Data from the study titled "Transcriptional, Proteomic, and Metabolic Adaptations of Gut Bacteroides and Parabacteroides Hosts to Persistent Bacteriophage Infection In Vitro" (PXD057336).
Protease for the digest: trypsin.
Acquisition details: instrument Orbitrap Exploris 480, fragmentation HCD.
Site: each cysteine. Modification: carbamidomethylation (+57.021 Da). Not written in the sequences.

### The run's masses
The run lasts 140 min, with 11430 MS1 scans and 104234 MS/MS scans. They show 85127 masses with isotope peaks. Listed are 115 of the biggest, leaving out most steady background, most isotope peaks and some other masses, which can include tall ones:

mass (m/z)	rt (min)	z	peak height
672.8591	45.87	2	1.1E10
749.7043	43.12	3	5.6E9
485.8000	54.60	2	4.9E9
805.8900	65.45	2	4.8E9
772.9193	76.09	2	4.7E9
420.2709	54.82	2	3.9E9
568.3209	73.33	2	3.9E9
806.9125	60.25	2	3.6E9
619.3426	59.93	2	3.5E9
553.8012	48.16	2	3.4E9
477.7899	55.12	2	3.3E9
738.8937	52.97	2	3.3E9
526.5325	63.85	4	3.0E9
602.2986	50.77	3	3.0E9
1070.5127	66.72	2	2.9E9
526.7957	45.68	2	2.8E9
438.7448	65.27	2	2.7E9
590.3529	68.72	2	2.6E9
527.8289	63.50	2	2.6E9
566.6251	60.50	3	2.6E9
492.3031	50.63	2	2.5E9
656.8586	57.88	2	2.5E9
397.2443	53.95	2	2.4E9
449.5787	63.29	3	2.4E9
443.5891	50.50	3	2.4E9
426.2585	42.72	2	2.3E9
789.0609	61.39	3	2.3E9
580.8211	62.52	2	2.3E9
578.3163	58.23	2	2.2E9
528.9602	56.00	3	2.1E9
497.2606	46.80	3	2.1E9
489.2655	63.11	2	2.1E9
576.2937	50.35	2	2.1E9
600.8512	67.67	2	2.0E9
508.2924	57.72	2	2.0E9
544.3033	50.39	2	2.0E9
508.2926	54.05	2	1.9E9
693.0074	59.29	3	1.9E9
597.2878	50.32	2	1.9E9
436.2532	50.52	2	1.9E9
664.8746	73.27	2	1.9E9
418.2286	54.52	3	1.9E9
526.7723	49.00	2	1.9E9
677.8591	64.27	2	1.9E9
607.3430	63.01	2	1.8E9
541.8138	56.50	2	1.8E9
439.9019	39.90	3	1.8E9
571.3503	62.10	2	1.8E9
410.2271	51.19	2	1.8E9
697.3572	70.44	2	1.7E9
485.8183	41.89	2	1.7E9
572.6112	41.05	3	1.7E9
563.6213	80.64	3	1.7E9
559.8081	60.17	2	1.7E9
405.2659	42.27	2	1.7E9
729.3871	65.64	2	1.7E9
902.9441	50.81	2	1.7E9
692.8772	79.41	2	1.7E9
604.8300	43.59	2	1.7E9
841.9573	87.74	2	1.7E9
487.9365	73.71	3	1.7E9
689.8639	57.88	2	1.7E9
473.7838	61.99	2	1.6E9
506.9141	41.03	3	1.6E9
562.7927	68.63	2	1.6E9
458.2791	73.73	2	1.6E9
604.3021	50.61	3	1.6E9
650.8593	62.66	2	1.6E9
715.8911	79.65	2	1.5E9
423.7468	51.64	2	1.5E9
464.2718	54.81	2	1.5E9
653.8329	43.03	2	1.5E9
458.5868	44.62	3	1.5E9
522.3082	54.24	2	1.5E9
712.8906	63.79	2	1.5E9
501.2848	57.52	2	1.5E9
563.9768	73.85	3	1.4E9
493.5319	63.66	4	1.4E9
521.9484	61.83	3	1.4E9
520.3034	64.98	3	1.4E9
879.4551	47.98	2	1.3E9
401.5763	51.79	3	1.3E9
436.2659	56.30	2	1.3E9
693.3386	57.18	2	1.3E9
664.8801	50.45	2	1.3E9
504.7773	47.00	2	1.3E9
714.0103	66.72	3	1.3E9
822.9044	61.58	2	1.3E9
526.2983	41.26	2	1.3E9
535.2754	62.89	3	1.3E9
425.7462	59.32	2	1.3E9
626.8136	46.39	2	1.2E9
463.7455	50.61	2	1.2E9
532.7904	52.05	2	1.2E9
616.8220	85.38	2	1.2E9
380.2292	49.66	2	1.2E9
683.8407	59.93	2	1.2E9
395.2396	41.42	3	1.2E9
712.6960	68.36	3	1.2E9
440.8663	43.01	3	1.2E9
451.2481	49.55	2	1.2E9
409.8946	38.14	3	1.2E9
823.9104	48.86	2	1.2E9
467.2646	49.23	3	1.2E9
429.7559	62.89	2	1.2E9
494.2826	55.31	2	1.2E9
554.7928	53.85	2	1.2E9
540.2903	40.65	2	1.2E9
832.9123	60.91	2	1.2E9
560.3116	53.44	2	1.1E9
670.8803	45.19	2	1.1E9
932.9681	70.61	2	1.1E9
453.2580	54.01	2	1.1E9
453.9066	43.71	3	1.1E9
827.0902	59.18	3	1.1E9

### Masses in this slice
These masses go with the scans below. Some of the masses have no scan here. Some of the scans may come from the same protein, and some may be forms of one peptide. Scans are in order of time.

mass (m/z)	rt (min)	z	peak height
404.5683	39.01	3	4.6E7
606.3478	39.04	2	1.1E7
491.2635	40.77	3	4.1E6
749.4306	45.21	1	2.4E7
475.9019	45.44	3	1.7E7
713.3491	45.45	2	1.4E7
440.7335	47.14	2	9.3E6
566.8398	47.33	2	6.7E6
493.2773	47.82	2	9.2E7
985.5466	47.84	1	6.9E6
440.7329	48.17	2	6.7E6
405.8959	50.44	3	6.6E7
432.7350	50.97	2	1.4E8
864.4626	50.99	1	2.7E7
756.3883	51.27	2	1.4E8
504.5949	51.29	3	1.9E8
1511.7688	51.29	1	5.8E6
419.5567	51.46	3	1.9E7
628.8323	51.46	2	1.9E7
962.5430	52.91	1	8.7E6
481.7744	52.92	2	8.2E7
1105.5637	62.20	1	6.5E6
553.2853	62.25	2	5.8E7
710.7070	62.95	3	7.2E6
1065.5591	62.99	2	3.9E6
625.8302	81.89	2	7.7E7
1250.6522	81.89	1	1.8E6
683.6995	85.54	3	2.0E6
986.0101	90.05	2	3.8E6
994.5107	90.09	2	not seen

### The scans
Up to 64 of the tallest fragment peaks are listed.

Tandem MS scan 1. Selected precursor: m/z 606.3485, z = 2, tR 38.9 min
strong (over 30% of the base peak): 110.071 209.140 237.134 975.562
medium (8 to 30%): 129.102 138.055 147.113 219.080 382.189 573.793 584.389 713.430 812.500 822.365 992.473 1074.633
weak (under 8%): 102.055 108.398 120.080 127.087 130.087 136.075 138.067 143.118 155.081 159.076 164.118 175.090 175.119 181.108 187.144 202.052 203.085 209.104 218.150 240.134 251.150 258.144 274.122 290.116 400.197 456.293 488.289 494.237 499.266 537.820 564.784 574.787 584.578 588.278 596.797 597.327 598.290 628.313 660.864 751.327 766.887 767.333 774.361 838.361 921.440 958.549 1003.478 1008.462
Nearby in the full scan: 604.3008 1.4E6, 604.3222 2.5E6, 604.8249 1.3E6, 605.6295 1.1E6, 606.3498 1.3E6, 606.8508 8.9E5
Top hit: HVYVEKPLAR
Chance of being right: 99%
Source protein: Gfo/Idh/MocA family oxidoreductase (DWX27_01355, A0A3E4I3W4, Bacteroides intestinalis)
Fragment annotation: 102.055: imm E, 110.071: imm H, 136.075: imm Y, 175.119: y1, 209.140: a2, 237.134: b2, 240.134: EK-H2O internal, 258.144: EK internal, 382.189: b3-H2O, 400.197: b3, 456.293: y4, 488.289: y8^2, 499.266: b4, 537.820: y9^2, 584.389: y5, 628.313: b5, 713.430: y6, 812.500: y7, 975.562: y8, 1074.633: y9

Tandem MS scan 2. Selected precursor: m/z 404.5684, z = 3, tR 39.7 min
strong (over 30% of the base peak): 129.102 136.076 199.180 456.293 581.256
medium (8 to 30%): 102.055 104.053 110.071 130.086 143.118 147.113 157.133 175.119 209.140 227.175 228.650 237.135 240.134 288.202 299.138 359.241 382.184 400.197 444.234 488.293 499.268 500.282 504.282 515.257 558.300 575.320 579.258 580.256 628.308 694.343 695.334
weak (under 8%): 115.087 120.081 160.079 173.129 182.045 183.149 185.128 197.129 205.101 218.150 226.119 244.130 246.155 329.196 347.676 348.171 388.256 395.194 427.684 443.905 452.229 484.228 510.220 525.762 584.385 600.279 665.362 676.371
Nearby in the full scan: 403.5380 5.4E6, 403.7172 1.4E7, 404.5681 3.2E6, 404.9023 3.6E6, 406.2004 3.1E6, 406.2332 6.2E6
The same neutral mass as scan 1, in a different charge state. Recurring here: scan 1's b2, b3, b4, b5, y1, y4, y5 and y8^2.
Top hit: HVYVEKPLAR
Chance of being right: 99%
Source protein: Gfo/Idh/MocA family oxidoreductase (DWX27_01355, A0A3E4I3W4, Bacteroides intestinalis)
Fragment annotation: 102.055: imm E, 110.071: imm H, 136.076: imm Y, 175.119: y1, 209.140: a2, 228.650: y4^2, 237.135: b2, 246.155: y2, 359.241: y3, 382.184: b3-H2O, 400.197: b3, 456.293: y4, 488.293: y8^2, 499.268: b4, 584.385: y5, 628.308: b5

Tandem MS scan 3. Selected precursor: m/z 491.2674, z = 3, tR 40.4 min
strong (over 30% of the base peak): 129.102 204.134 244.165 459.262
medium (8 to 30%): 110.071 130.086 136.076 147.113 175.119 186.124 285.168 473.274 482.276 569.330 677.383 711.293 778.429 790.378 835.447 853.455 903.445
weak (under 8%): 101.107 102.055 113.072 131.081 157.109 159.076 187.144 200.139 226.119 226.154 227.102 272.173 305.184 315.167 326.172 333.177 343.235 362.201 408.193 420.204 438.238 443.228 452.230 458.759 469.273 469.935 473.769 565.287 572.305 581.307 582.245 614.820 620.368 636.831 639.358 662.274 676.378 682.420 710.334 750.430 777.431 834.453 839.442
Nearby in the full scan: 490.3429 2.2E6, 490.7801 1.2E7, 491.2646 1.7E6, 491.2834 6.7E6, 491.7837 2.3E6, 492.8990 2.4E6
Top hit: AKEM(ox)ADKLPEVPK
Chance of being right: 99%
Source protein: Gfo/Idh/MocA family oxidoreductase (DWX27_01355, A0A3E4I3W4, Bacteroides intestinalis)
Fragment annotation: 101.107: imm K, 102.055: imm E, 129.102: y1-H2O, 130.086: y1-NH3, 147.113: y1, 200.139: b2, 226.154: y2-H2O, 244.165: y2, 285.168: y5^2, 315.167: ADK internal, 326.172: PEV internal, 343.235: y3, 443.228: b8-H2O^2, 452.230: b8^2, 469.935: parent-CH4SO^3, 565.287: b10^2, 569.330: y5, 572.305: y10^2, 614.820: b11^2, 636.831: y11^2, 662.274: b6, 682.420: y6, 790.378: b7, 903.445: b8
Probably mixed in: RFTLTGTGK (2+), giving 204.134: y2, 305.184: y3, 362.201: y4, 676.378: b6, 677.383: y7, 777.431: b7, 834.453: b8

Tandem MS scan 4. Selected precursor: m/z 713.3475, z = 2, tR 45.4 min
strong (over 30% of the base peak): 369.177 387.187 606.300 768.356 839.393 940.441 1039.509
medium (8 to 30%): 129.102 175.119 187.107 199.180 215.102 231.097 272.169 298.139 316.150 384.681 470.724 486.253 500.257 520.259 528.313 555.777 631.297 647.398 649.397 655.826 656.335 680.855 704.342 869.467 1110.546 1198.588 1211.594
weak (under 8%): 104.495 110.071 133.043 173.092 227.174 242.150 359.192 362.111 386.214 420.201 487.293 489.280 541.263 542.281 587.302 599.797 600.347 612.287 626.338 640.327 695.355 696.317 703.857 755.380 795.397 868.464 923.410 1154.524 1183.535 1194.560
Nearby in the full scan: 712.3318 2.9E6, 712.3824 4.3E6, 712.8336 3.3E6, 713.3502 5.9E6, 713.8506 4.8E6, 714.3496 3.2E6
Top hit: DVTAVTAHMNNPR
Chance of being right: 99%
Source protein: Gfo/Idh/MocA family oxidoreductase (DWX27_01355, A0A3E4I3W4, Bacteroides intestinalis)
Fragment annotation: 110.071: imm H, 173.092: TA internal, 175.119: y1, 187.107: a2, 215.102: b2, 272.169: y2, 298.139: b3-H2O, 316.150: b3, 359.192: a4, 369.177: b4-H2O, 384.681: y6^2, 386.214: y3, 387.187: b4, 420.201: y7^2, 470.724: y8^2, 486.253: b5, 500.257: y4, 520.259: y9^2, 555.777: y10^2, 587.302: b6, 606.300: y11^2, 631.297: y5, 640.327: b7-H2O, 704.342: parent-H2O^2, 768.356: y6, 795.397: b8, 839.393: y7, 923.410: y8-NH3, 940.441: y8, 1039.509: y9, 1110.546: y10, 1154.524: b11, 1194.560: y11-NH3, 1211.594: y11
Probably mixed in: IIDDVLEHGKER (2+), giving 227.174: b2, 489.280: y4, 626.338: y5, 755.380: y6, 868.464: y7

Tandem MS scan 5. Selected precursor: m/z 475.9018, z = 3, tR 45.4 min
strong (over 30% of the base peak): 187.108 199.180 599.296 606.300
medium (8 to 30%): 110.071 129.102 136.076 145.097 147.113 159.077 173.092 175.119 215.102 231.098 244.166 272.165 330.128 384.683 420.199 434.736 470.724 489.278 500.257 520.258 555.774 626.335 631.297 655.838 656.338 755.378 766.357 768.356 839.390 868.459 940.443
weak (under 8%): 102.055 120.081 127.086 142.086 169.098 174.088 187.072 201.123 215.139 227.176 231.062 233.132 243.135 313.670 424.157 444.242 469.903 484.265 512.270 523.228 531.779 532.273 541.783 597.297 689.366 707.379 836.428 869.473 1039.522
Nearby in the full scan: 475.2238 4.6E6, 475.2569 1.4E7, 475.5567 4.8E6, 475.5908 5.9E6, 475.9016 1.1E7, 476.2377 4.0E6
The same neutral mass as scan 4, in a different charge state and at about the same time. Recurring here: that scan's y6^2, y7, y7^2, y8, y8^2, y9^2, y10^2 and y11^2.
Top hit: DVTAVTAHMNNPR
Chance of being right: 99%
Source protein: Gfo/Idh/MocA family oxidoreductase (DWX27_01355, A0A3E4I3W4, Bacteroides intestinalis)
Fragment annotation: 110.071: imm H, 145.097: TA-CO internal, 173.092: TA internal, 175.119: y1, 187.108: a2, 201.123: VT internal, 215.102: b2, 384.683: y6^2, 420.199: y7^2, 470.724: y8^2, 500.257: y4, 520.258: y9^2, 555.774: y10^2, 597.297: y11-H2O^2, 606.300: y11^2, 631.297: y5, 655.838: y12^2, 656.338: y12^2+i, 768.356: y6, 839.390: y7, 940.443: y8
Probably mixed in: IIDDVLEHGKER (3+), giving 227.176: b2, 489.278: y4, 626.335: y5, 755.378: y6, 868.459: y7

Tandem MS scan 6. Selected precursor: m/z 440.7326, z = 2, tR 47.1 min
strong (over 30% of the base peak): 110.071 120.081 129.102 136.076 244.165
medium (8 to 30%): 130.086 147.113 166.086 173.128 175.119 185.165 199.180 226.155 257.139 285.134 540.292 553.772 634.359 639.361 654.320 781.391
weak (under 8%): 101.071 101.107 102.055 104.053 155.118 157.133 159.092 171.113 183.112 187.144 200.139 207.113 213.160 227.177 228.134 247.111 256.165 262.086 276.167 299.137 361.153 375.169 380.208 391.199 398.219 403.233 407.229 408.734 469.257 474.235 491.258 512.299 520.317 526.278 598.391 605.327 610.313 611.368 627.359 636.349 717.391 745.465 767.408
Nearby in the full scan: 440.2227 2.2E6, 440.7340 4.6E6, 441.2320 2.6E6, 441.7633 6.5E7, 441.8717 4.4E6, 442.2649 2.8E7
Top hit: VM(ox)NLYPK
Chance of being right: 99%
Source protein: Gfo/Idh/MocA family oxidoreductase (DWX27_01355, A0A3E4I3W4, Bacteroides intestinalis)
Fragment annotation: 101.107: imm K, 104.053: imm M, 129.102: y1-H2O, 130.086: y1-NH3, 136.076: imm Y, 147.113: y1, 183.112: b2-CH4SO, 226.155: y2-H2O, 244.165: y2, 247.111: b2, 361.153: b3, 375.169: M(ox)NL internal, 391.199: y6^2, 407.229: y3, 408.734: parent-CH4SO^2, 474.235: b4, 520.317: y4, 634.359: y5, 717.391: y6-CH4SO, 781.391: y6

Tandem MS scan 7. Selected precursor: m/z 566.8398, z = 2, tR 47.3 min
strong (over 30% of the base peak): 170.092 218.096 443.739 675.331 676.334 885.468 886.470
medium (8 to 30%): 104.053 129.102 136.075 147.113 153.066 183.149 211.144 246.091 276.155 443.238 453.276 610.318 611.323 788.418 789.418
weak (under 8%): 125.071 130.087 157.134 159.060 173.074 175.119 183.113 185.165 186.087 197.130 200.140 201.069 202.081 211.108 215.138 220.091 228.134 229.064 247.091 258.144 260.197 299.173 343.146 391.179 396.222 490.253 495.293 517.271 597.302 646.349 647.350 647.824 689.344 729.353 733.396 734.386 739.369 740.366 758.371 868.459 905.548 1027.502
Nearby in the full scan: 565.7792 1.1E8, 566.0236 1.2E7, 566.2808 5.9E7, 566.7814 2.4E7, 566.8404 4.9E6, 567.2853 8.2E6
Top hit: LNPGKIIYSK
Chance of being right: 60%
Source protein: Gfo/Idh/MocA family oxidoreductase (DWX27_01355, A0A3E4I3W4, Bacteroides intestinalis), if the peptide is right
Fragment annotation: 129.102: y1-H2O, 130.087: y1-NH3, 136.075: imm Y, 147.113: y1, 200.140: a2, 211.108: b2-NH3, 228.134: b2, 453.276: y8^2, 905.548: y8
Probably mixed in: NMPIGQVDEK (2+), giving 246.091: b2, 276.155: y2, 343.146: b3, 391.179: y3, 490.253: y4, 675.331: y6, 788.418: y7, 885.468: y8

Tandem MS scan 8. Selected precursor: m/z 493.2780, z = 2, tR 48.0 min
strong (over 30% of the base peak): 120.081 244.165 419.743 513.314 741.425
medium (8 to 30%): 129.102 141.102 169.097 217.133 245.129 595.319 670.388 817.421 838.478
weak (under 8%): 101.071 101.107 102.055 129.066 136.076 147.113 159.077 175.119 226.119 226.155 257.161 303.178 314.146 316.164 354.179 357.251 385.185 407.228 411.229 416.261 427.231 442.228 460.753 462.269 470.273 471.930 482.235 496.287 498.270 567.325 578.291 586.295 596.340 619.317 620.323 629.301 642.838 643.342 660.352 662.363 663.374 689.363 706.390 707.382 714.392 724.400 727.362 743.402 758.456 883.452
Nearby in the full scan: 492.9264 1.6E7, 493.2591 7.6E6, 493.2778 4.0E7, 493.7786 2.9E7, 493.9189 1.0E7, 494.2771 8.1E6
Top hit: FPAGQQLPK
Chance of being right: 99%
Source protein: Gfo/Idh/MocA family oxidoreductase (DWX27_01355, A0A3E4I3W4, Bacteroides intestinalis)
Fragment annotation: 101.071: imm Q, 101.107: imm K, 120.081: imm F, 129.066: AG internal, 129.102: y1-H2O, 141.102: PA-CO internal, 147.113: y1, 169.097: PA internal, 217.133: a2, 226.119: PAG internal, 226.155: y2-H2O, 244.165: y2, 245.129: b2, 314.146: GQQ internal, 316.164: b3, 354.179: PAGQ internal, 357.251: y3, 385.185: AGQQ internal, 411.229: y8-NH3^2, 419.743: y8^2, 427.231: GQQL internal, 482.235: PAGQQ internal, 595.319: PAGQQL internal, 596.340: y5-NH3, 629.301: b6, 670.388: y6, 724.400: y7-NH3, 741.425: y7, 838.478: y8
Probably mixed in: KIGFEGGQM(ox)PLQR (3+), giving 175.119: y1, 303.178: y2, 416.261: y3, 513.314: y4, 660.352: y5, 689.363: b7, 817.421: b8

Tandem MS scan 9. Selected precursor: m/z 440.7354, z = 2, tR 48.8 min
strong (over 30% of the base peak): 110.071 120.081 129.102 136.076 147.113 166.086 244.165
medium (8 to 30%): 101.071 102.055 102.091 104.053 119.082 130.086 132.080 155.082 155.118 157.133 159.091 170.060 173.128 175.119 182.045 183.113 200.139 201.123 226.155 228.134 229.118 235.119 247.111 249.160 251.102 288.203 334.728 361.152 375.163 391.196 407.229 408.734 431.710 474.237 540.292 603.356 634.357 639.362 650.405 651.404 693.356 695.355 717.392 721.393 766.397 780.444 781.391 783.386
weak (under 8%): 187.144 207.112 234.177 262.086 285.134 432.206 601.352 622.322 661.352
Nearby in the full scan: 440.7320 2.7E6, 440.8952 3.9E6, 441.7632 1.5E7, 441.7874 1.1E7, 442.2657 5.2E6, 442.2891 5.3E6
Same precursor as scan 6, but 2 min later. The peaks in common include scan 6's b3, b4, y1, y2, y3, y5, y6 and y6^2.
Top hit: VM(ox)NLYPK
Chance of being right: 99%
Source protein: Gfo/Idh/MocA family oxidoreductase (DWX27_01355, A0A3E4I3W4, Bacteroides intestinalis)
Fragment annotation: 104.053: imm M, 129.102: y1-H2O, 130.086: y1-NH3, 136.076: imm Y, 147.113: y1, 183.113: b2-CH4SO, 226.155: y2-H2O, 244.165: y2, 247.111: b2, 361.152: b3, 391.196: y6^2, 407.229: y3, 408.734: parent-CH4SO^2, 474.237: b4, 634.357: y5, 717.392: y6-CH4SO, 781.391: y6

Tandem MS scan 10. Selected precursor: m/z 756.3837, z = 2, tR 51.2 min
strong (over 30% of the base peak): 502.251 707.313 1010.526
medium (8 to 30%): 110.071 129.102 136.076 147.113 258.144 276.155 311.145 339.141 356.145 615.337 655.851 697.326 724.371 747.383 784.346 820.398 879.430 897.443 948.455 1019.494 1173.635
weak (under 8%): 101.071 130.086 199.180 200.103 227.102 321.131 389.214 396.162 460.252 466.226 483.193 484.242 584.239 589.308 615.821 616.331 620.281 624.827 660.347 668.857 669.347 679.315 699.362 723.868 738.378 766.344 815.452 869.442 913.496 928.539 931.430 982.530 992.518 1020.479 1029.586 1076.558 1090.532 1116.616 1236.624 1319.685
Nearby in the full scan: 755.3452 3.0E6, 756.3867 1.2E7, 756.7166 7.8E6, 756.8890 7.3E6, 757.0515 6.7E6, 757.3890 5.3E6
Top hit: GGSHGSTLSIIPEEK
Chance of being right: 90%
Source protein: Gfo/Idh/MocA family oxidoreductase (DWX27_01355, A0A3E4I3W4, Bacteroides intestinalis)
Fragment annotation: 110.071: imm H, 129.102: y1-H2O, 130.086: y1-NH3, 147.113: y1, 227.102: PE internal, 258.144: y2-H2O, 276.155: y2, 311.145: a4, 321.131: b4-H2O, 339.141: b4, 356.145: PEE internal, 396.162: b5, 483.193: b6, 484.242: y4-H2O, 502.251: y4, 584.239: b7, 615.337: y5, 655.851: y12^2, 679.315: b8-H2O, 697.326: b8, 699.362: y13^2, 747.383: parent-H2O^2, 766.344: b9-H2O, 815.452: y7, 869.442: a10, 879.430: b10-H2O, 897.443: b10, 928.539: y8, 982.530: a11, 992.518: b11-H2O, 1010.526: b11, 1029.586: y9, 1116.616: y10, 1173.635: y11, 1236.624: b13

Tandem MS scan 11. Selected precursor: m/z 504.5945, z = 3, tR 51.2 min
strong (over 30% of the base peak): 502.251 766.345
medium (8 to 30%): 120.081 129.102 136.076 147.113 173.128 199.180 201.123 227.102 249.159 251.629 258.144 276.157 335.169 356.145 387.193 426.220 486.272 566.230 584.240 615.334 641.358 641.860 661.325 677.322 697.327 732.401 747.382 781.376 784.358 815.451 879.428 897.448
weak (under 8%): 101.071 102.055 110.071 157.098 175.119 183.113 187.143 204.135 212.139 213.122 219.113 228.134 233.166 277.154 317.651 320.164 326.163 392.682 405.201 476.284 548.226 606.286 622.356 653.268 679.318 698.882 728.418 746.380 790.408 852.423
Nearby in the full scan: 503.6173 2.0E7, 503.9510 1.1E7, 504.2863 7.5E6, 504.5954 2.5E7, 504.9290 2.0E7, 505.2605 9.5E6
The same neutral mass as scan 10, in a different charge state and at about the same time. The peaks in common include scan 10's b7, b8, b10, y1, y2, y4, y5 and y7.
Top hit: GGSHGSTLSIIPEEK
Chance of being right: 99%
Source protein: Gfo/Idh/MocA family oxidoreductase (DWX27_01355, A0A3E4I3W4, Bacteroides intestinalis)
Fragment annotation: 102.055: imm E, 110.071: imm H, 129.102: y1-H2O, 147.113: y1, 173.128: LS-CO internal, 183.113: LS-H2O internal, 201.123: LS internal, 227.102: PE internal, 251.629: y4^2, 258.144: y2-H2O, 276.157: y2, 356.145: PEE internal, 392.682: b9^2, 405.201: y3, 502.251: y4, 566.230: b7-H2O, 584.240: b7, 615.334: y5, 679.318: b8-H2O, 697.327: b8, 728.418: y6, 766.345: b9-H2O, 784.358: b9, 815.451: y7, 879.428: b10-H2O, 897.448: b10

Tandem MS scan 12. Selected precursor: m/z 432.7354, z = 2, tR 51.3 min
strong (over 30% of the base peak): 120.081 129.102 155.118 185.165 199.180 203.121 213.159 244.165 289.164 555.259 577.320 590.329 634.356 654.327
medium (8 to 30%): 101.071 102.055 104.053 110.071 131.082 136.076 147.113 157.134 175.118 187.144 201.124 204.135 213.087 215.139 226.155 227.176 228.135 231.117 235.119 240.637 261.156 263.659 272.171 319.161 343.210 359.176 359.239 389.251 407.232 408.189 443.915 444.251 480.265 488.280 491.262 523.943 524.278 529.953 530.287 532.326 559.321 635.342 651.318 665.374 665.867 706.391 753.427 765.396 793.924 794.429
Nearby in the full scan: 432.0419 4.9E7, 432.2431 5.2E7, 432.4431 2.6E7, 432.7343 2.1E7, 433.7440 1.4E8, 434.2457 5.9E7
Compared with scan 6, this peptide measures about 15.99 Da lighter. Shared peaks include scan 6's y1, y2, y3 and y5. Shifted by that mass: that scan's b2 to 231.117, y6 to 765.396.
Top hit: VMNLYPK
Chance of being right: 95%
Source protein: Gfo/Idh/MocA family oxidoreductase (DWX27_01355, A0A3E4I3W4, Bacteroides intestinalis)
Fragment annotation: 104.053: imm M, 129.102: y1-H2O, 136.076: imm Y, 147.113: y1, 203.121: a2, 226.155: y2-H2O, 231.117: b2, 244.165: y2, 407.232: y3, 634.356: y5, 765.396: y6

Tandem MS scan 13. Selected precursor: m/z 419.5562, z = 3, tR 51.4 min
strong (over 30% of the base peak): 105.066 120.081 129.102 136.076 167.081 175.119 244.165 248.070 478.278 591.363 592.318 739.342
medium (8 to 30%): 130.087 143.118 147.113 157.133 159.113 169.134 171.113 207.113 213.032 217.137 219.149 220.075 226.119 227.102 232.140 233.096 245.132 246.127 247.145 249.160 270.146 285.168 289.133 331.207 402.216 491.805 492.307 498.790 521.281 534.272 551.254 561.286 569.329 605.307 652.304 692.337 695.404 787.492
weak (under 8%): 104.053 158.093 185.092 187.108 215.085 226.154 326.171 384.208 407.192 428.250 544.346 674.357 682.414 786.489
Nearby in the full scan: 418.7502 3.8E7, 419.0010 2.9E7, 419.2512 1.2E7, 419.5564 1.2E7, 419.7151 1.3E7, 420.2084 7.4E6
Relative to scan 3, this peptide measures about 215.13 Da lighter. The peaks in common include that scan's y1, y2, y5, y5^2 and y6.
Top hit: EMADKLPEVPK
Chance of being right: 90%
Source protein: Gfo/Idh/MocA family oxidoreductase (DWX27_01355, A0A3E4I3W4, Bacteroides intestinalis)
Fragment annotation: 104.053: imm M, 129.102: y1-H2O, 130.087: y1-NH3, 147.113: y1, 226.154: y2-H2O, 233.096: a2, 244.165: y2, 285.168: y5^2, 498.790: y9^2, 569.329: y5, 682.414: y6

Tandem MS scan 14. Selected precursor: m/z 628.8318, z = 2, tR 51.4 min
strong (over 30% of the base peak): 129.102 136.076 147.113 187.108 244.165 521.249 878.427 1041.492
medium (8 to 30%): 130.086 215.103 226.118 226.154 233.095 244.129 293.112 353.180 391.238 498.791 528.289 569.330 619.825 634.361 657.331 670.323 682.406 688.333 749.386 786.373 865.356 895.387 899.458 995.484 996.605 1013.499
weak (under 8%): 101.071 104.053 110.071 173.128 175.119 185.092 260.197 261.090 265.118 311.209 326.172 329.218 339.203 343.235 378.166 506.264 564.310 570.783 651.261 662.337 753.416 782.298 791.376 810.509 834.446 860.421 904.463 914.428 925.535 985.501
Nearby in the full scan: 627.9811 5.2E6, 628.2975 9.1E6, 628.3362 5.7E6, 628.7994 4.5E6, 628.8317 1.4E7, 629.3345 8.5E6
The same neutral mass as scan 13, in a different charge state and at about the same time. Shared peaks include that scan's y1, y2, y5 and y9^2.
Top hit: EMADKLPEVPK
Chance of being right: 99%
Source protein: Gfo/Idh/MocA family oxidoreductase (DWX27_01355, A0A3E4I3W4, Bacteroides intestinalis)
Fragment annotation: 104.053: imm M, 129.102: y1-H2O, 130.086: y1-NH3, 147.113: y1, 226.154: y2-H2O, 233.095: a2, 244.165: y2, 261.090: b2, 326.172: PEV internal, 343.235: y3, 498.791: y9^2, 564.310: y10^2, 569.330: y5, 619.825: parent-H2O^2, 670.323: b6-H2O, 688.333: b6, 810.509: y7, 914.428: b8, 925.535: y8, 985.501: a9, 995.484: b9-H2O, 1013.499: b9
Probably mixed in: VGSILEEPQQR (2+), giving 175.119: y1, 244.129: b3, 528.289: y4, 657.331: y5, 786.373: y6, 899.458: y7

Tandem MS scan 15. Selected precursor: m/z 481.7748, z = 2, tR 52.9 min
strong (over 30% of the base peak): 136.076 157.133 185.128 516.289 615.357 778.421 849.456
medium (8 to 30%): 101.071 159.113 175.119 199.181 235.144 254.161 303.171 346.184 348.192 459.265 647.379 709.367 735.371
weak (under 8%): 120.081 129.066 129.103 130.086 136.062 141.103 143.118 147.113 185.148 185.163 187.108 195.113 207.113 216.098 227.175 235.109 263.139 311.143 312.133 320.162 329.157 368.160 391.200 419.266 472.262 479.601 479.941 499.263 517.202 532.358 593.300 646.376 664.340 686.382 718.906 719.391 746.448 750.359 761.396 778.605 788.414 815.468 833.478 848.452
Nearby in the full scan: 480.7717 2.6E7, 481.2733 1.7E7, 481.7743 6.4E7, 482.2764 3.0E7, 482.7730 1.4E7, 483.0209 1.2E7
Top hit: IAYVGIGNR
Chance of being right: 99%
Source protein: Gfo/Idh/MocA family oxidoreductase (DWX27_01355, A0A3E4I3W4, Bacteroides intestinalis)
Fragment annotation: 136.076: imm Y, 157.133: a2, 175.119: y1, 185.128: b2, 207.113: AY-CO internal, 235.109: AY internal, 235.144: YV-CO internal, 263.139: YV internal, 320.162: YVG internal, 329.157: y3-NH3, 346.184: y3, 348.192: b3, 391.200: AYVG internal, 459.265: y4, 499.263: y5-NH3, 516.289: y5, 615.357: y6, 761.396: y7-NH3, 778.421: y7, 849.456: y8

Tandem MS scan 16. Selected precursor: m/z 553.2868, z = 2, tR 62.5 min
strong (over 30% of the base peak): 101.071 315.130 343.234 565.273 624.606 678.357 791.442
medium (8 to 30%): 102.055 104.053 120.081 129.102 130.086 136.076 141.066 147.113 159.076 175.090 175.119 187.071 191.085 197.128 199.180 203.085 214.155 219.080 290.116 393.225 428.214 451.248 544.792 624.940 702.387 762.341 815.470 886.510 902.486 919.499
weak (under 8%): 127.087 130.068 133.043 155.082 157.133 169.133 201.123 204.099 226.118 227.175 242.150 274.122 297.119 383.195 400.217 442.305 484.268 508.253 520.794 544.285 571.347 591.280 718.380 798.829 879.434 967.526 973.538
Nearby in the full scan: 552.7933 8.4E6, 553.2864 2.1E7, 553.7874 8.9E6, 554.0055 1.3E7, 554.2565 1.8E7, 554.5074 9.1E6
Top hit: GEQIIGDFAR
Chance of being right: 99%
Source protein: Gfo/Idh/MocA family oxidoreductase (DWX27_01355, A0A3E4I3W4, Bacteroides intestinalis)
Fragment annotation: 101.071: imm Q, 102.055: imm E, 120.081: imm F, 159.076: a2, 175.119: y1, 187.071: b2, 199.180: II-CO internal, 214.155: QI-CO internal, 227.175: II internal, 242.150: QI internal, 297.119: b3-H2O, 315.130: b3, 393.225: y3, 400.217: a4, 428.214: b4, 451.248: y8-H2O^2, 508.253: y4, 544.285: parent-H2O^2, 565.273: y5, 678.357: y6, 791.442: y7, 919.499: y8
Probably mixed in: M(ox)AALMEVPVK (2+), giving 147.113: y1, 219.080: b2, 290.116: b3, 343.234: y3, 442.305: y4, 571.347: y5, 702.387: y6, 815.470: y7, 886.510: y8

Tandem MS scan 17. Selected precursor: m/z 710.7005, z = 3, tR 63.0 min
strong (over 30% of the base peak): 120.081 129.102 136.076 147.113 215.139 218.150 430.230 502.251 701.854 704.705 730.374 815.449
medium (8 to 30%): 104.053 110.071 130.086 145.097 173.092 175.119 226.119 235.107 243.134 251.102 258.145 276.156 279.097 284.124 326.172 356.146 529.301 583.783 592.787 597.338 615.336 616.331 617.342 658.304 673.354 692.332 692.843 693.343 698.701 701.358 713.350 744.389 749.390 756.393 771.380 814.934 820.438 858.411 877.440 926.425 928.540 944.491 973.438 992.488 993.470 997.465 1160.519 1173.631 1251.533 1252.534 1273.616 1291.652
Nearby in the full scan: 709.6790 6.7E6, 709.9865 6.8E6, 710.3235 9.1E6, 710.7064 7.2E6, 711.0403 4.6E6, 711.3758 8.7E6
Against scan 11, the neutral mass is about 618.32 Da heavier. Shared peaks include that scan's y1, y2, y4, y5 and y7. Moved by the same mass, divided by the ion's charge: scan 11's b9^2 to 701.854 (b14^2 here).
Top hit: ELTFKGGSHGSTLSIIPEEK
Chance of being right: 90%
Source protein: Gfo/Idh/MocA family oxidoreductase (DWX27_01355, A0A3E4I3W4, Bacteroides intestinalis)
Fragment annotation: 110.071: imm H, 120.081: imm F, 129.102: y1-H2O, 130.086: y1-NH3, 147.113: y1, 215.139: a2, 243.134: b2, 258.145: y2-H2O, 276.156: y2, 326.172: b3-H2O, 356.146: PEE internal, 502.251: y4, 592.787: b12-H2O^2, 615.336: y5, 692.843: b14-H2O^2, 693.343: b14-NH3^2, 701.854: b14^2, 704.705: parent-H2O^3, 749.390: b15-H2O^2, 756.393: y15^2, 814.934: b16^2, 815.449: y7, 820.438: y16^2, 928.540: y8, 944.491: y18^2, 997.465: b10-NH3, 1173.631: y11
Probably mixed in: ATAYHNLSDYDFNSVPDAK (3+), giving 173.092: b2, 218.150: y2, 430.230: y4, 529.301: y5, 616.331: y6, 730.374: y7, 771.380: b7, 858.411: b8, 877.440: y8, 973.438: b9, 1251.533: b11

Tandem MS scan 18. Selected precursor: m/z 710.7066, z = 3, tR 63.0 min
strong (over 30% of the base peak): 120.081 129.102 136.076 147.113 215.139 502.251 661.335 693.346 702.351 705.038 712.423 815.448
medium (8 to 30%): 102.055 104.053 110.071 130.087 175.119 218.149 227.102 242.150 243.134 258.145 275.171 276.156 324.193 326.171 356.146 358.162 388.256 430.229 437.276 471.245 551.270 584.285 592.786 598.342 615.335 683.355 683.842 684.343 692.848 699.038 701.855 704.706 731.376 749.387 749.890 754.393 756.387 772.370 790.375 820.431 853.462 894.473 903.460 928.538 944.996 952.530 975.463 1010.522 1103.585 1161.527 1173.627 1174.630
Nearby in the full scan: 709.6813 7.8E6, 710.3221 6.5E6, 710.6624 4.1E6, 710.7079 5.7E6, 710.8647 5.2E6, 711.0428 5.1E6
Same precursor as scan 17 and at about the same time. Recurring here: scan 17's y1, y2, y4, y5, y7, y8, y11 and y15^2.
Top hit: ELTFKGGSHGSTLSIIPEEK
Chance of being right: 99%
Source protein: Gfo/Idh/MocA family oxidoreductase (DWX27_01355, A0A3E4I3W4, Bacteroides intestinalis)
Fragment annotation: 102.055: a1, 110.071: imm H, 120.081: imm F, 129.102: y1-H2O, 130.087: y1-NH3, 147.113: y1, 215.139: a2, 227.102: PE internal, 243.134: b2, 258.145: y2-H2O, 276.156: y2, 326.171: b3-H2O, 356.146: PEE internal, 502.251: y4, 551.270: b11^2, 592.786: b12-H2O^2, 615.335: y5, 692.848: b14-H2O^2, 693.346: b14-NH3^2, 701.855: b14^2, 702.351: b14^2+i, 704.706: parent-H2O^3, 705.038: parent-NH3^3, 749.387: b15-H2O^2, 749.890: b15-H2O^2+i, 756.387: y15^2, 815.448: y7, 928.538: y8, 1173.627: y11, 1174.630: y11+i

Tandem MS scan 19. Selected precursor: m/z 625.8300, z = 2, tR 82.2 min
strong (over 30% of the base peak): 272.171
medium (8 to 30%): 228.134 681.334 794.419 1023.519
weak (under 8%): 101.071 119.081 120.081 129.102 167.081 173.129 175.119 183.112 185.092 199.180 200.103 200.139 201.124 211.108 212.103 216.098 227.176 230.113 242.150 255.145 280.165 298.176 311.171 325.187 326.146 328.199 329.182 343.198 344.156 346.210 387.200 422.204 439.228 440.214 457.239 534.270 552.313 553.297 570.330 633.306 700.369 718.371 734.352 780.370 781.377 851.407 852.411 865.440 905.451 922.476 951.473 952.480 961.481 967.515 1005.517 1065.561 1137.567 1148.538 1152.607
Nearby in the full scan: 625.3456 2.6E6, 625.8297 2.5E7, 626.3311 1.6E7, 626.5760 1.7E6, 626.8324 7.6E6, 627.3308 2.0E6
Top hit: LNTQLFFDPR
Chance of being right: 90%
Competing matches: LNTQIFFDPR (10%)
Source protein: Gfo/Idh/MocA family oxidoreductase (DWX27_01355, A0A3E4I3W4, Bacteroides intestinalis)
Fragment annotation, taking the likeliest candidate: 101.071: imm Q, 120.081: imm F, 175.119: y1, 200.139: a2, 211.108: b2-NH3, 212.103: TQ-H2O internal, 216.098: NT internal, 228.134: b2, 230.113: TQ internal, 242.150: QL internal, 255.145: y2-NH3, 272.171: y2, 311.171: b3-H2O, 325.187: TQL-H2O internal, 326.146: NTQ-H2O internal, 329.182: b3, 343.198: TQL internal, 344.156: NTQ internal, 387.200: y3, 439.228: b4-H2O, 440.214: b4-NH3, 457.239: b4, 534.270: y4, 552.313: b5-H2O, 553.297: b5-NH3, 681.334: y5, 700.369: b6-NH3, 794.419: y6, 905.451: y7-NH3, 922.476: y7, 961.481: b8-H2O, 1005.517: y8-H2O, 1023.519: y8, 1137.567: y9

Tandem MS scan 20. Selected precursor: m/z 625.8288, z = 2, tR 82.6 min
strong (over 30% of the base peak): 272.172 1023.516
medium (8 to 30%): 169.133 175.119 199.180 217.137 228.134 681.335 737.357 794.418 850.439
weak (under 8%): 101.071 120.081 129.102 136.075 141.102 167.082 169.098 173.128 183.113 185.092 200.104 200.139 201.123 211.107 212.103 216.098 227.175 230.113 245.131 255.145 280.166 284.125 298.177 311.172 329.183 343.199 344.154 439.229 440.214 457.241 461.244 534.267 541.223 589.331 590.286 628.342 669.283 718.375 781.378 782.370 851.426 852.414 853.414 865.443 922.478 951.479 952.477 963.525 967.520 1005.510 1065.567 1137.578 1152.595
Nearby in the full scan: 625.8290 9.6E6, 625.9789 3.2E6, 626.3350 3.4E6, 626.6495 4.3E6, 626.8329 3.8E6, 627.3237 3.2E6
The same precursor as scan 19 and at about the same time. Recurring here: scan 19's y1, y2, y4, y5, y6, y7, y8 and y9.
Top hit: LNTQLFFDPR
Chance of being right: 90%
Competing matches: LNTQIFFDPR (10%)
Source protein: Gfo/Idh/MocA family oxidoreductase (DWX27_01355, A0A3E4I3W4, Bacteroides intestinalis)
Fragment annotation, taking the likeliest candidate: 101.071: imm Q, 120.081: imm F, 175.119: y1, 200.139: a2, 211.107: b2-NH3, 212.103: TQ-H2O internal, 216.098: NT internal, 228.134: b2, 230.113: TQ internal, 255.145: y2-NH3, 272.172: y2, 311.172: b3-H2O, 329.183: b3, 343.199: TQL internal, 344.154: NTQ internal, 439.229: b4-H2O, 440.214: b4-NH3, 457.241: b4, 534.267: y4, 681.335: y5, 794.418: y6, 922.478: y7, 1005.510: y8-H2O, 1023.516: y8, 1137.578: y9
Probably mixed in: LMPADEQQLLFENTAR (3+), giving 245.131: b2, 461.244: y4, 590.286: y5, 737.357: y6, 850.439: y7, 963.525: y8

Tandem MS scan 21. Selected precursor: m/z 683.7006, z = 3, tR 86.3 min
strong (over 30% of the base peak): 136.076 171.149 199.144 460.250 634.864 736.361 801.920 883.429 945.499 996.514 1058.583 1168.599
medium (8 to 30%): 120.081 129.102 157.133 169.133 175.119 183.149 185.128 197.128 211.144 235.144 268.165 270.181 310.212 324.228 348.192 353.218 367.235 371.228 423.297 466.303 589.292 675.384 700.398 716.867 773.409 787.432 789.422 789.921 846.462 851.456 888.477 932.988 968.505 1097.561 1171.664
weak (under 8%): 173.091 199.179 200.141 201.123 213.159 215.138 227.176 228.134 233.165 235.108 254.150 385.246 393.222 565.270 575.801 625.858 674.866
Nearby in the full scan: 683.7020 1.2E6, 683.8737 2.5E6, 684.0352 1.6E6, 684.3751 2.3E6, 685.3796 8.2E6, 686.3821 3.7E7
Relative to scan 16, this peptide measures about 943.52 Da heavier. Recurring here: scan 16's y1, y3 and y5.
Top hit: IAYVGIGNRGEQIIGDFAR
Chance of being right: 99%
Source protein: Gfo/Idh/MocA family oxidoreductase (DWX27_01355, A0A3E4I3W4, Bacteroides intestinalis)
Fragment annotation: 120.081: imm F, 136.076: imm Y, 157.133: a2, 175.119: y1, 185.128: b2, 228.134: GIG internal, 348.192: b3, 393.222: y3, 460.250: y8^2, 565.270: y5, 716.867: y13^2, 773.409: y14^2, 801.920: y15^2, 851.456: y16^2, 932.988: y17^2, 968.505: y18^2
Probably mixed in: VVATLFFEPSTR (2+), giving 199.144: b2, 270.181: b3, 371.228: b4, 589.292: y5, 736.361: y6, 883.429: y7, 996.514: y8, 1097.561: y9, 1168.599: y10

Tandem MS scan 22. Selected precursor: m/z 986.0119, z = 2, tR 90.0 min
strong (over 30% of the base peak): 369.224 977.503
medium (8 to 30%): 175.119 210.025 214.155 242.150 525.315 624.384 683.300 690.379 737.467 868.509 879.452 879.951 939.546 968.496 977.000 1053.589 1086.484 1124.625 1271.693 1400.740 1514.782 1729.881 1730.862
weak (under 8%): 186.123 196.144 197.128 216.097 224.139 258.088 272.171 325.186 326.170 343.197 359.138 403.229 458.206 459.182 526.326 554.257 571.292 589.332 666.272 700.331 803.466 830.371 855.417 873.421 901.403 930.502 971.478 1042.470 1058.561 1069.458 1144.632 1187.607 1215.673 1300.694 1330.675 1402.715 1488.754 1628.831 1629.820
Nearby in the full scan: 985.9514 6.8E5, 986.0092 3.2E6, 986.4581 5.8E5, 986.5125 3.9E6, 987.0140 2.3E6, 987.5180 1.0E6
Top hit: QITNNEFANAMLVGVPPR
Chance of being right: 99%
Source protein: Gfo/Idh/MocA family oxidoreductase (DWX27_01355, A0A3E4I3W4, Bacteroides intestinalis)
Fragment annotation: 175.119: y1, 197.128: VP internal, 214.155: a2, 216.097: TN internal, 224.139: b2-H2O, 242.150: b2, 272.171: y2, 325.186: b3-H2O, 326.170: b3-NH3, 343.197: b3, 369.224: y3, 459.182: TNNE internal, 525.315: y5, 554.257: b5-NH3, 571.292: b5, 624.384: y6, 683.300: b6-NH3, 700.331: b6, 737.467: y7, 830.371: b7-NH3, 868.509: y8, 901.403: b8-NH3, 939.546: y9, 977.000: parent-H2O^2, 977.503: parent-NH3^2, 1053.589: y10, 1086.484: b10-NH3, 1124.625: y11, 1271.693: y12, 1400.740: y13, 1514.782: y14, 1628.831: y15, 1629.820: y15+i, 1729.881: y16

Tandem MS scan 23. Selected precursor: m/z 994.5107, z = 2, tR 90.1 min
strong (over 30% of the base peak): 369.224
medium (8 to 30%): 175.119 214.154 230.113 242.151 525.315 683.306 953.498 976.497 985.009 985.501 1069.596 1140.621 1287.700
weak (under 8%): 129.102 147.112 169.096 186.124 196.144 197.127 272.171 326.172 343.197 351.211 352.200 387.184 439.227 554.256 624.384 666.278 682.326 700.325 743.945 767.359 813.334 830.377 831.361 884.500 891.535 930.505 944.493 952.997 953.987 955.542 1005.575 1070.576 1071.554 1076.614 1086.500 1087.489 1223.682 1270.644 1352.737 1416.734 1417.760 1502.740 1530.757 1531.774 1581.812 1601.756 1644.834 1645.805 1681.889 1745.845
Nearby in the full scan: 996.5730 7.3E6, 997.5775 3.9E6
Top hit: QITNNEFANAM(ox)LVGVPPR isolated at M+1
Chance of being right: 99%
Source protein: Gfo/Idh/MocA family oxidoreductase (DWX27_01355, A0A3E4I3W4, Bacteroides intestinalis)
Fragment annotation: 175.119: y1, 197.127: VP internal, 214.154: a2, 242.151: b2, 272.171: y2, 326.172: b3-NH3, 343.197: b3, 352.200: y3-NH3, 369.224: y3, 439.227: b4-H2O, 525.315: y5, 554.256: b5-NH3, 624.384: y6, 682.326: b6-H2O, 683.306: b6-NH3, 700.325: b6, 830.377: b7-NH3, 884.500: y8, 955.542: y9, 985.009: parent-H2O^2, 985.501: parent-NH3^2, 1069.596: y10, 1086.500: b10-NH3, 1140.621: y11, 1270.644: y12-NH3, 1287.700: y12, 1352.737: y13-CH4SO, 1416.734: y13, 1530.757: y14, 1531.774: y14+i, 1601.756: b15-NH3, 1644.834: y15, 1745.845: y16

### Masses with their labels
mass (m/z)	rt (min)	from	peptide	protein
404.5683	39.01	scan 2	HVYVEKPLAR	Gfo/Idh/MocA family oxidoreductase (A0A3E4I3W4)
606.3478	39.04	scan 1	HVYVEKPLAR	Gfo/Idh/MocA family oxidoreductase (A0A3E4I3W4)
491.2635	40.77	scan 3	AKEM(ox)ADKLPEVPK	Gfo/Idh/MocA family oxidoreductase (A0A3E4I3W4)
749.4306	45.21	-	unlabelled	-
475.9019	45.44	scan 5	DVTAVTAHMNNPR	Gfo/Idh/MocA family oxidoreductase (A0A3E4I3W4)
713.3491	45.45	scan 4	DVTAVTAHMNNPR	Gfo/Idh/MocA family oxidoreductase (A0A3E4I3W4)
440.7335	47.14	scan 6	VM(ox)NLYPK	Gfo/Idh/MocA family oxidoreductase (A0A3E4I3W4)
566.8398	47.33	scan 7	LNPGKIIYSK (uncertain)	Gfo/Idh/MocA family oxidoreductase (A0A3E4I3W4), if the peptide is right
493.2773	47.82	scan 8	FPAGQQLPK	Gfo/Idh/MocA family oxidoreductase (A0A3E4I3W4)
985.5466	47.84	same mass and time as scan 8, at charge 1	FPAGQQLPK	Gfo/Idh/MocA family oxidoreductase (A0A3E4I3W4)
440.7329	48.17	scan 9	VM(ox)NLYPK	Gfo/Idh/MocA family oxidoreductase (A0A3E4I3W4)
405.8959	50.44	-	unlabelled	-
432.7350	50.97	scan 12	VMNLYPK	Gfo/Idh/MocA family oxidoreductase (A0A3E4I3W4)
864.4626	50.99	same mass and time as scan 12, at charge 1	VMNLYPK	Gfo/Idh/MocA family oxidoreductase (A0A3E4I3W4)
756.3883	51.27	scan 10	GGSHGSTLSIIPEEK	Gfo/Idh/MocA family oxidoreductase (A0A3E4I3W4)
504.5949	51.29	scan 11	GGSHGSTLSIIPEEK	Gfo/Idh/MocA family oxidoreductase (A0A3E4I3W4)
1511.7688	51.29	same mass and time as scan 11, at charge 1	GGSHGSTLSIIPEEK	Gfo/Idh/MocA family oxidoreductase (A0A3E4I3W4)
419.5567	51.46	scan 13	EMADKLPEVPK	Gfo/Idh/MocA family oxidoreductase (A0A3E4I3W4)
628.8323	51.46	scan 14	EMADKLPEVPK	Gfo/Idh/MocA family oxidoreductase (A0A3E4I3W4)
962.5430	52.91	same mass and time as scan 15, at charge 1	IAYVGIGNR	Gfo/Idh/MocA family oxidoreductase (A0A3E4I3W4)
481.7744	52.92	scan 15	IAYVGIGNR	Gfo/Idh/MocA family oxidoreductase (A0A3E4I3W4)
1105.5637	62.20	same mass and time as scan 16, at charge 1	GEQIIGDFAR	Gfo/Idh/MocA family oxidoreductase (A0A3E4I3W4)
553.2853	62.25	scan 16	GEQIIGDFAR	Gfo/Idh/MocA family oxidoreductase (A0A3E4I3W4)
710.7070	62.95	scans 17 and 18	ELTFKGGSHGSTLSIIPEEK	Gfo/Idh/MocA family oxidoreductase (A0A3E4I3W4)
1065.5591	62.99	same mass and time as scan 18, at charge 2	ELTFKGGSHGSTLSIIPEEK	Gfo/Idh/MocA family oxidoreductase (A0A3E4I3W4)
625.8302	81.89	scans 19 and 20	LNTQLFFDPR	Gfo/Idh/MocA family oxidoreductase (A0A3E4I3W4)
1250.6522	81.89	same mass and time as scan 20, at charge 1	LNTQLFFDPR	Gfo/Idh/MocA family oxidoreductase (A0A3E4I3W4)
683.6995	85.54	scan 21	IAYVGIGNRGEQIIGDFAR	Gfo/Idh/MocA family oxidoreductase (A0A3E4I3W4)
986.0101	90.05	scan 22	QITNNEFANAMLVGVPPR	Gfo/Idh/MocA family oxidoreductase (A0A3E4I3W4)
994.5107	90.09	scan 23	QITNNEFANAM(ox)LVGVPPR isolated at M+1	Gfo/Idh/MocA family oxidoreductase (A0A3E4I3W4)

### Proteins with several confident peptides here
- Scans 1, 2, 3, 4, 5, 6, 8, 9, 10, 11, 12, 13, 14, 15, 16, 17, 18, 19, 20, 21, 22 and 23: 13 peptides of Gfo/Idh/MocA family oxidoreductase (DWX27_01355, A0A3E4I3W4, Bacteroides intestinalis). These scans cover residues 43-61, 83-89, 132-141, 187-199, 211-219, 360-392, 434-443 and 446-463 of its 472 residues. Scan 7 may belong here too.